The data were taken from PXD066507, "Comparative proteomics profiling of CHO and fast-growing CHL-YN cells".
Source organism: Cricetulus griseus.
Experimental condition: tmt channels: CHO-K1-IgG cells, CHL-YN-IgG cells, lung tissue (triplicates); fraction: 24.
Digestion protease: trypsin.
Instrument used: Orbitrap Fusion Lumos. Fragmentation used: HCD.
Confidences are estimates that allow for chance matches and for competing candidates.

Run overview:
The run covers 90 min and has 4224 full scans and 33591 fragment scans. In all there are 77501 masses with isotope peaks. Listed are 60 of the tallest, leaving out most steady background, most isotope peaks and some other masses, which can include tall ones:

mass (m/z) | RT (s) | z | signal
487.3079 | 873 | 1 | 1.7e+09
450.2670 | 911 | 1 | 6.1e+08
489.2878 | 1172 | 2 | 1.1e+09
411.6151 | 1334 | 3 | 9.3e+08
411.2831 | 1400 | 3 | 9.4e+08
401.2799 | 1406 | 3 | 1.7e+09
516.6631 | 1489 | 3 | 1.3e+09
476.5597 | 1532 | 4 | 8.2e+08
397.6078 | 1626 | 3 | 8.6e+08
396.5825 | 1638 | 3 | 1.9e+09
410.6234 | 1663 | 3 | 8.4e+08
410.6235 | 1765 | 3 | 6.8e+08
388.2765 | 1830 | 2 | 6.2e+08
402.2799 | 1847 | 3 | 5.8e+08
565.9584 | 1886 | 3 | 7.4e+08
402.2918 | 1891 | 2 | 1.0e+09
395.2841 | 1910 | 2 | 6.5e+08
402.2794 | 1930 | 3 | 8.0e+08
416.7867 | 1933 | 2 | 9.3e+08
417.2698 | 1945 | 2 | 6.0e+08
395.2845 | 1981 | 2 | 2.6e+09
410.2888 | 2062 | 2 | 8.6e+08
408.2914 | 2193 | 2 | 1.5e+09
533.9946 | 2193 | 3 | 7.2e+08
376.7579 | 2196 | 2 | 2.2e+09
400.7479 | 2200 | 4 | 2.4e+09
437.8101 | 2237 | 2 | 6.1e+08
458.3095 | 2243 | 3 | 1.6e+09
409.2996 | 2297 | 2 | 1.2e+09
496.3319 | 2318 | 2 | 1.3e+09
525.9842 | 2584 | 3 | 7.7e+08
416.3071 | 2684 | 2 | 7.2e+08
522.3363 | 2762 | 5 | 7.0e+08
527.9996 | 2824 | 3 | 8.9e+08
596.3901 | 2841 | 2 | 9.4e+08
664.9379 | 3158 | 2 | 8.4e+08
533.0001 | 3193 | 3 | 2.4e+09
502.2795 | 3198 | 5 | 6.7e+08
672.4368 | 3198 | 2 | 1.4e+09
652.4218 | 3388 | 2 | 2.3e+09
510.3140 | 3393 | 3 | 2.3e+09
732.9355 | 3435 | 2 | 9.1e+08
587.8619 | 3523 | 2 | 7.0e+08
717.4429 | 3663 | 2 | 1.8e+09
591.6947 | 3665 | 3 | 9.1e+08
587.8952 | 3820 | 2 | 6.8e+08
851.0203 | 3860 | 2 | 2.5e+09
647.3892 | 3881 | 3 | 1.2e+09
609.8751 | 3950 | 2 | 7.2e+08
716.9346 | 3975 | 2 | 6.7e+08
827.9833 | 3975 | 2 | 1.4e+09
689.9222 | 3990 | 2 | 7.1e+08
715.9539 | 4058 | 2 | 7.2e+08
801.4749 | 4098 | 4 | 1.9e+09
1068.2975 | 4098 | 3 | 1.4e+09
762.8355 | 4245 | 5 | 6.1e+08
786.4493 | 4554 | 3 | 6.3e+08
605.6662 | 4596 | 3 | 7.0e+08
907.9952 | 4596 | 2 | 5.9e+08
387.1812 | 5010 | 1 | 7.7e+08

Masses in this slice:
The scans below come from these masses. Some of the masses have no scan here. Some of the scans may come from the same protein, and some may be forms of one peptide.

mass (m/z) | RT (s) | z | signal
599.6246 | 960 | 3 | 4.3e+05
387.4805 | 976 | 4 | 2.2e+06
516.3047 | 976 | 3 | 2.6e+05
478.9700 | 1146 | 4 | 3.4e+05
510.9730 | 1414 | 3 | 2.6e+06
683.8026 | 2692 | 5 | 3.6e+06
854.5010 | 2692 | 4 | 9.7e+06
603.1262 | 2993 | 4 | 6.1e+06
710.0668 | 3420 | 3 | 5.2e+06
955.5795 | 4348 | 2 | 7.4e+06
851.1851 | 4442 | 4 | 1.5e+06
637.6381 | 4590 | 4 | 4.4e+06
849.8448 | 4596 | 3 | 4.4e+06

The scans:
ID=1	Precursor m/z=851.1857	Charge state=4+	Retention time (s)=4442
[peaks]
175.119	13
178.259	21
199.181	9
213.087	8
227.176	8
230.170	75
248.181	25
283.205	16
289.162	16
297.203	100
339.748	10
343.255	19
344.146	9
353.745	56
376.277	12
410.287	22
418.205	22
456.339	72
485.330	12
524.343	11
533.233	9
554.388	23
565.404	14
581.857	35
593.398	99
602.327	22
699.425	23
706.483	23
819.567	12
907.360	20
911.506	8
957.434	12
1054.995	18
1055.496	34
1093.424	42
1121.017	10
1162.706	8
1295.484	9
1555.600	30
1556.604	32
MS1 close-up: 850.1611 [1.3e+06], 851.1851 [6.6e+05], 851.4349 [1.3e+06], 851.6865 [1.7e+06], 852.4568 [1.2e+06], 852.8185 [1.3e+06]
Peak assignments:
175.119,y1
289.162,y2
418.205,y3
533.233,y4
907.360,y8
1093.424,y10
1295.484,y12
1555.600,y14
1054.995,y17^2+
343.255,b1
456.339,b2
593.398,b3
297.203,b3^2+
706.483,b4
353.745,b4^2+
819.567,b5
410.287,b5^2+
524.343,b7^2+
1162.706,b8
581.857,b8^2+
565.404,a3
199.181,int(LL-CO)
227.176,int(LL)
344.146,int(LDD)
554.388,int(PVK[TMT6plex])
230.170,whole tag
1055.496,y17^2+ isotope
1556.604,y14 isotope
First choice: [TMT6plex]-LLHLLLDDMPVK[TMT6plex]PYSDGEGGMEDENR - very strong, 99%
Protein: Nucleoporin 205 (Nup205, A0A8C2QIQ7)

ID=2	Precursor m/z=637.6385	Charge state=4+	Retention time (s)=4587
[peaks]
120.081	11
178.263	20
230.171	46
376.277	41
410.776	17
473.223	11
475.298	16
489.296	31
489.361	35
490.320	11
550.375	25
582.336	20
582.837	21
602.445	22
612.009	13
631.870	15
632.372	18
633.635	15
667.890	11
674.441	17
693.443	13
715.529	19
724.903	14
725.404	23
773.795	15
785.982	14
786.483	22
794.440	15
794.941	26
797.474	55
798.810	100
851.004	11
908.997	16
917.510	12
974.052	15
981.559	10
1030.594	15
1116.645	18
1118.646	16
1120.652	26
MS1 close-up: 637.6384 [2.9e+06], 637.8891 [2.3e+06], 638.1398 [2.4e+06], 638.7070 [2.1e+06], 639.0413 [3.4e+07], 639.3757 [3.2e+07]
Peak assignments:
376.277,y1
489.361,y2
602.445,y3
715.529,y4
550.375,y7^2+
785.982,y11^2+
489.296,b4^2+
582.336,b5^2+
631.870,b6^2+
724.903,b8^2+
794.440,b9-NH3^2+
120.081,immonium F
230.171,whole tag
582.837,b5^2+ isotope
632.372,b6^2+ isotope
725.404,b8^2+ isotope
786.483,y11^2+ isotope
794.941,b9-NH3^2+ isotope
First choice: [TMT6plex]-K[TMT6plex]NFEWVADRVELLLK[TMT6plex] - very strong, 99%
Protein: Bifunctional phosphoribosylaminoimidazole carboxylase/phosphoribosylaminoimidazole succinocarboxamide synthetase (Paics, A0A9J7F414)

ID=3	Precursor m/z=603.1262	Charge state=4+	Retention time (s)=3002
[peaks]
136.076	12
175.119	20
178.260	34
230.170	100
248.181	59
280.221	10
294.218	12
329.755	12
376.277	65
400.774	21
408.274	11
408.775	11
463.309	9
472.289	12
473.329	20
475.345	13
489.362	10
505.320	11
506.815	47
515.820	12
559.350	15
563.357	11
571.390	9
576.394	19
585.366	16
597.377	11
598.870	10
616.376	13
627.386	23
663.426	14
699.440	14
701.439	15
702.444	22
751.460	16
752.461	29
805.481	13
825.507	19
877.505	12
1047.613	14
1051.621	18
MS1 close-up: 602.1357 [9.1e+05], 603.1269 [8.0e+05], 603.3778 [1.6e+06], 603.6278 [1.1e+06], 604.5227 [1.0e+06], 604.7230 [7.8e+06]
Peak assignments:
175.119,y1
472.289,y4
699.440,y10^2+
805.481,y12^2+
294.218,b1^2+
400.774,b3^2+
506.815,b5^2+
563.357,b6^2+
627.386,b7^2+
598.870,prec-NH3^4+
230.170,whole tag
First choice: [TMT6plex]-K[TMT6plex]VNPDLQVEVK[TMT6plex]PSIR - very strong, 99%
Protein: Zinc finger RNA-binding protein (Zfr, A0A9J7JD48)

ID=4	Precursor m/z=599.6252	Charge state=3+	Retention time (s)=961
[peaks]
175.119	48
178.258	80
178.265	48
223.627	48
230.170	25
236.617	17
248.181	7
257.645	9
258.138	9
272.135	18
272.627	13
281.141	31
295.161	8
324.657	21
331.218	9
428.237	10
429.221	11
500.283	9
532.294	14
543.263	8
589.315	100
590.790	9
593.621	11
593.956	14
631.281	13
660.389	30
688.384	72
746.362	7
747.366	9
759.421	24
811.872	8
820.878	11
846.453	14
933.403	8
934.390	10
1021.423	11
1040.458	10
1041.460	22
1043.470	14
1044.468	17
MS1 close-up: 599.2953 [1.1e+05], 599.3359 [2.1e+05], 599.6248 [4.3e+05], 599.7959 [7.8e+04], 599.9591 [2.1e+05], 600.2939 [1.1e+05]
Peak assignments:
175.119,y1
223.627,y3^2+
281.141,y4^2+
324.657,y5^2+
331.218,b1
532.294,b4
589.315,b5
688.384,b6
759.421,b7
846.453,b8
811.872,b15^2+
272.135,y2-H2O
428.237,y3-H2O
429.221,y3-NH3
543.263,y4-H2O
272.627,y4-NH3^2+
631.281,y5-NH3
933.403,y8-H2O
934.390,y8-NH3
1021.423,y9-NH3
660.389,a6
593.621,prec-H2O^3+
230.170,whole tag
593.956,prec-H2O^3+ isotope
First choice: [TMT6plex]-TGSGGVASSSESN[Deamidated]RDR - strong, 95%
Protein: Splicing factor 3A subunit 2 (I79_009270, G3HFB4)

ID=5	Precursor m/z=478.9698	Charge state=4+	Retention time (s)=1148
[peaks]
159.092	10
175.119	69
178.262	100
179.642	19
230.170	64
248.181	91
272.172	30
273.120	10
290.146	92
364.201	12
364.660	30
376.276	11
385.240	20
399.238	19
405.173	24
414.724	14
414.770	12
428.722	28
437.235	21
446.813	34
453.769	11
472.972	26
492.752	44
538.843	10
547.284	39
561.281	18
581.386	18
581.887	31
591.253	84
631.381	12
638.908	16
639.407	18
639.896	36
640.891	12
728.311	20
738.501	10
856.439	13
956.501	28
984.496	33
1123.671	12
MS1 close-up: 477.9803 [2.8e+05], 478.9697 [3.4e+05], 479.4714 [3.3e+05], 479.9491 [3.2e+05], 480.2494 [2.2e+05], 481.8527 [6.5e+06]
Peak assignments:
175.119,y1
290.146,y2
405.173,y3
591.253,y4
728.311,y5
364.660,y5^2+
273.120,y2-NH3
856.439,b5-CH4SO
984.496,b6-CH4SO
159.092,immonium W
230.170,whole tag
First choice: [TMT6plex]-RM[Oxidation]EEEQHHWDDR - strong, 90%
Protein: Zinc finger RNA-binding protein (Zfr, A0A9J7JD48)

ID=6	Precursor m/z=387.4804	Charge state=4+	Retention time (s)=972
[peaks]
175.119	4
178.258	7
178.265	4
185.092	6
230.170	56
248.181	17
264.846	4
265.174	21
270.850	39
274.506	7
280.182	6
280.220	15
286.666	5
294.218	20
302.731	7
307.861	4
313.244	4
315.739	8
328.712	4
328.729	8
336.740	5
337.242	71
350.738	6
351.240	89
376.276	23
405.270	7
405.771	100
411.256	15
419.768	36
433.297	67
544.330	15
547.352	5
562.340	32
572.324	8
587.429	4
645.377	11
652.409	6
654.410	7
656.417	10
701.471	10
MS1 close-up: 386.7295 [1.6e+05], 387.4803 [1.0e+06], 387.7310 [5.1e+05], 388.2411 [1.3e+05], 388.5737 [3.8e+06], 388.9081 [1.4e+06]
Peak assignments:
376.276,y1
433.297,y2
562.340,y3
587.429,b1
294.218,b1^2+
701.471,b2
351.240,b2^2+
419.768,b3^2+
280.182,b3^3+
544.330,y3-H2O
645.377,y4-CH4SO
411.256,b3-NH3^2+
230.170,whole tag
First choice: [TMT6plex]-K[TMT6plex]NHM[Oxidation]EGK[TMT6plex] - very strong, 99%
Protein: Bifunctional phosphoribosylaminoimidazole carboxylase/phosphoribosylaminoimidazole succinocarboxamide synthetase (Paics, A0A9J7F414)

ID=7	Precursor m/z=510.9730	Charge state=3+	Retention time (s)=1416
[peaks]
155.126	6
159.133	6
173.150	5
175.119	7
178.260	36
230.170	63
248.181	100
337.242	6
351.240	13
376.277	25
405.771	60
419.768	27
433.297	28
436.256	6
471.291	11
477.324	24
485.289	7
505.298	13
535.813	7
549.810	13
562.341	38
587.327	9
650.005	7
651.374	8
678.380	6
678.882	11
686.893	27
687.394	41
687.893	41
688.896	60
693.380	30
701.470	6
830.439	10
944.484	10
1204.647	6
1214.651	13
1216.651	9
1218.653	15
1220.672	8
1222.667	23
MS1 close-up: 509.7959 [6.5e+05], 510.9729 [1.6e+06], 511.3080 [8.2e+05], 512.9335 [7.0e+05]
Relative to scan 6, this peptide measures about 16.00 Da lighter. Shared peaks include scan 6's b2, b2^2+, b3^2+, y1, y2 and y3.
Peak assignments:
376.277,y1
433.297,y2
562.341,y3
693.380,y4
830.439,y5
944.484,y6
701.470,b2
351.240,b2^2+
419.768,b3^2+
485.289,b4^2+
549.810,b5^2+
505.298,prec-NH3^3+
230.170,whole tag
First choice: [TMT6plex]-K[TMT6plex]NHMEGK[TMT6plex] - very strong, 99%
Protein: Bifunctional phosphoribosylaminoimidazole carboxylase/phosphoribosylaminoimidazole succinocarboxamide synthetase (Paics, A0A9J7F414)

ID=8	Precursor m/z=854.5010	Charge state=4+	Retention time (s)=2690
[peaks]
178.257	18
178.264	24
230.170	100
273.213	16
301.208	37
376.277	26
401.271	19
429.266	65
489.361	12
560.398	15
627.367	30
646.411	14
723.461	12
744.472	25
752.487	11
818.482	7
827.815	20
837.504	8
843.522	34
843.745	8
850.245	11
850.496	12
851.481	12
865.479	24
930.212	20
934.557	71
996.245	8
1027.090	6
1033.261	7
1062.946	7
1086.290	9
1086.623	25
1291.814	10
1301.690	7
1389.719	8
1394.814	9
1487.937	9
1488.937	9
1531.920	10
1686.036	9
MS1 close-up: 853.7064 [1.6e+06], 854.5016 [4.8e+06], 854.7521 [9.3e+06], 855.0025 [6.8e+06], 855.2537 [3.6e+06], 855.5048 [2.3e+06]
Peak assignments:
376.277,y1
489.361,y2
560.398,y3
723.461,y4
837.504,y5
934.557,y6
1291.814,y7
646.411,y7^2+
1487.937,y9
744.472,y9^2+
1686.036,y11
843.522,y11^2+
1394.814,y20^2+
930.212,y20^3+
996.245,y22^3+
301.208,b1
429.266,b2
627.367,b4
865.479,b13^2+
827.815,b18^3+
273.213,a1
401.271,a2
850.245,prec-NH3^4+
752.487,int(PTPVK[TMT6plex])
230.170,whole tag
850.496,prec-NH3^4+ isotope
1488.937,y9 isotope
First choice: [TMT6plex]-AQPTPSSSATQSK[TMT6plex]PTPVK[TMT6plex]PNYALK[TMT6plex] - very strong, 99%
Protein: WD repeat domain 5 (Wdr5, G3ID93)

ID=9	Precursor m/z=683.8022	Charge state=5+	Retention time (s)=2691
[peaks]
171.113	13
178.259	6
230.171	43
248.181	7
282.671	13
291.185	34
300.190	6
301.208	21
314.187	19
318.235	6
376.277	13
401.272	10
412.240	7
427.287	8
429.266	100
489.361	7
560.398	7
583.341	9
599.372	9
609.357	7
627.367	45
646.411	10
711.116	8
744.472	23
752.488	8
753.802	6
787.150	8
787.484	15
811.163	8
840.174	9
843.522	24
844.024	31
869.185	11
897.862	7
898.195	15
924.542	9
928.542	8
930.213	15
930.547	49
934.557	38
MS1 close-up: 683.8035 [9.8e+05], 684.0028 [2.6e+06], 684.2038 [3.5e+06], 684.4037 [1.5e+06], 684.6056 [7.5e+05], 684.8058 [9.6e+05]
Same neutral mass as scan 8, at another charge and at about the same time. Recurring here: that scan's y1, y2, y3, y6, y7^2+, y9^2+, y11^2+ and y20^3+.
Peak assignments:
376.277,y1
489.361,y2
560.398,y3
934.557,y6
646.411,y7^2+
744.472,y9^2+
843.522,y11^2+
787.150,y15^3+
897.862,y19^3+
930.213,y20^3+
301.208,b1
429.266,b2
627.367,b4
412.240,b2-NH3
609.357,b4-H2O
401.272,a2
599.372,a4
752.488,int(PTPVK[TMT6plex])
928.542,int(PVK[TMT6plex]PNY)
230.171,whole tag
787.484,y15^3+ isotope
844.024,y11^2+ isotope
898.195,y19^3+ isotope
First choice: [TMT6plex]-AQPTPSSSATQSK[TMT6plex]PTPVK[TMT6plex]PNYALK[TMT6plex] - very strong, 99%
Protein: WD repeat domain 5 (Wdr5, G3ID93)

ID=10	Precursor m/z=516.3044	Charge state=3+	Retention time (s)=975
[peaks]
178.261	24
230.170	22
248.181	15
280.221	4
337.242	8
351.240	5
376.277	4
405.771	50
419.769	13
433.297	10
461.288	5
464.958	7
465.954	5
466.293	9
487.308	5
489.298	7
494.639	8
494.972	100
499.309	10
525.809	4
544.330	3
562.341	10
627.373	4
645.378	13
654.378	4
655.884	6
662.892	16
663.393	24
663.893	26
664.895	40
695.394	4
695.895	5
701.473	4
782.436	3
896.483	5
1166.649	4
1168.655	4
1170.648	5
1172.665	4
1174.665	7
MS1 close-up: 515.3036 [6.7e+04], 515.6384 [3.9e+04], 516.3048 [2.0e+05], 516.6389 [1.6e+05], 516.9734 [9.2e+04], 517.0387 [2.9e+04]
The same neutral mass as scan 6, at another charge and at about the same time. The peaks in common include that scan's b2, b2^2+, b3^2+, y1, y2 and y3.
Peak assignments:
376.277,y1
433.297,y2
562.341,y3
701.473,b2
351.240,b2^2+
419.769,b3^2+
544.330,y3-H2O
645.378,y4-CH4SO
782.436,y5-CH4SO
896.483,y6-CH4SO
494.972,prec-CH4SO^3+
230.170,whole tag
First choice: [TMT6plex]-K[TMT6plex]NHM[Oxidation]EGK[TMT6plex] - strong, 90%
Protein: Bifunctional phosphoribosylaminoimidazole carboxylase/phosphoribosylaminoimidazole succinocarboxamide synthetase (Paics, A0A9J7F414)

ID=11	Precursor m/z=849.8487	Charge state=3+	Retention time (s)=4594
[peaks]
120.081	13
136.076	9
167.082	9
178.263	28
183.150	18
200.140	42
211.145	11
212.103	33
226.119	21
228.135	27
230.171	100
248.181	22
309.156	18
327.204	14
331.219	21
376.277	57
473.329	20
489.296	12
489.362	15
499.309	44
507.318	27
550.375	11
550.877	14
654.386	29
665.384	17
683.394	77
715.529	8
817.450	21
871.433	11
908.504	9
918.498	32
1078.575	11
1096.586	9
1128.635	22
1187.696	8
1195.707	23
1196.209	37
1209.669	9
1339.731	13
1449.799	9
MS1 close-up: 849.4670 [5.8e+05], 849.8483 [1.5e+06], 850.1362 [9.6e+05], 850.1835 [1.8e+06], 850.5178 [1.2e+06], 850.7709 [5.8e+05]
The same neutral mass as scan 2, at another charge and at about the same time. Recurring here: that scan's b4^2+, y1, y2, y4 and y7^2+.
Peak assignments:
376.277,y1
489.362,y2
715.529,y4
550.375,y7^2+
489.296,b4^2+
908.504,b11-NH3^2+
120.081,immonium F
230.171,whole tag
550.877,y7^2+ isotope
First choice: [TMT6plex]-K[TMT6plex]NFEWVADRVELLLK[TMT6plex] - strong, 90%
Protein: Bifunctional phosphoribosylaminoimidazole carboxylase/phosphoribosylaminoimidazole succinocarboxamide synthetase (Paics, A0A9J7F414)

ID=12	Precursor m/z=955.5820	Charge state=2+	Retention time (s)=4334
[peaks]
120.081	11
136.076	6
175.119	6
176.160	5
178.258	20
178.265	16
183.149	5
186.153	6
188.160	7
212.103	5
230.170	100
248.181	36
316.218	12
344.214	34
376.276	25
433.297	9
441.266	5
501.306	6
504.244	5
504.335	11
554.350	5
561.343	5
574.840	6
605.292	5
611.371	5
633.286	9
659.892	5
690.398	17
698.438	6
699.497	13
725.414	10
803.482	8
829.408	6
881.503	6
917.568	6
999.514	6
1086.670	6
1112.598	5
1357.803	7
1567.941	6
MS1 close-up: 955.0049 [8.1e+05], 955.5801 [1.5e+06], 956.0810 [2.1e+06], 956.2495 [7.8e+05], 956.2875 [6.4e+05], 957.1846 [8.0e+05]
Peak assignments:
376.276,y1
433.297,y2
504.335,y3
690.398,y5
803.482,y6
1086.670,y9
344.214,b1
441.266,b2
554.350,b3
611.371,b4
725.414,b5
881.503,b7
316.218,a1
230.170,whole tag
First choice: [TMT6plex]-NPLGNVGLLIGEAGK[TMT6plex] - very strong, 99%
Protein: Very long-chain specific acyl-CoA dehydrogenase, mitochondrial (Acadvl, G3GYA2)

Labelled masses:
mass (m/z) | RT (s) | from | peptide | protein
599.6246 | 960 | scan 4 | [TMT6plex]-TGSGGVASSSESN[Deamidated]RDR | Splicing factor 3A subunit 2 (G3HFB4)
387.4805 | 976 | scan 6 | [TMT6plex]-K[TMT6plex]NHM[Oxidation]EGK[TMT6plex] | Paics
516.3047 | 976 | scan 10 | [TMT6plex]-K[TMT6plex]NHM[Oxidation]EGK[TMT6plex] | Paics
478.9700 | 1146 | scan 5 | [TMT6plex]-RM[Oxidation]EEEQHHWDDR | Zfr
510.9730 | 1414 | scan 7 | [TMT6plex]-K[TMT6plex]NHMEGK[TMT6plex] | Paics
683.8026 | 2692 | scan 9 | [TMT6plex]-AQPTPSSSATQSK[TMT6plex]PTPVK[TMT6plex]PNYALK[TMT6plex] | Wdr5
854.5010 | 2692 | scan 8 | [TMT6plex]-AQPTPSSSATQSK[TMT6plex]PTPVK[TMT6plex]PNYALK[TMT6plex] | Wdr5
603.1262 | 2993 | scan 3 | [TMT6plex]-K[TMT6plex]VNPDLQVEVK[TMT6plex]PSIR | Zfr
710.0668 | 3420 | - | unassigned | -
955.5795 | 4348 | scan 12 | [TMT6plex]-NPLGNVGLLIGEAGK[TMT6plex] | Acadvl
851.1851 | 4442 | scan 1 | [TMT6plex]-LLHLLLDDMPVK[TMT6plex]PYSDGEGGMEDENR | Nup205
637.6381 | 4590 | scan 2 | [TMT6plex]-K[TMT6plex]NFEWVADRVELLLK[TMT6plex] | Paics
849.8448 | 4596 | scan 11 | [TMT6plex]-K[TMT6plex]NFEWVADRVELLLK[TMT6plex] | Paics

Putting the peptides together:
- Scans 2, 6, 7, 10 and 11: 2 peptides of Bifunctional phosphoribosylaminoimidazole carboxylase/phosphoribosylaminoimidazole succinocarboxamide synthetase (Paics, A0A9J7F414). These scans cover residues 90-96 and 290-304 of its 468 residues.
- Scans 3 and 5: 2 peptides of Zinc finger RNA-binding protein (Zfr, A0A9J7JD48). These scans cover residues 621-635 and 678-689 of its 1082 residues.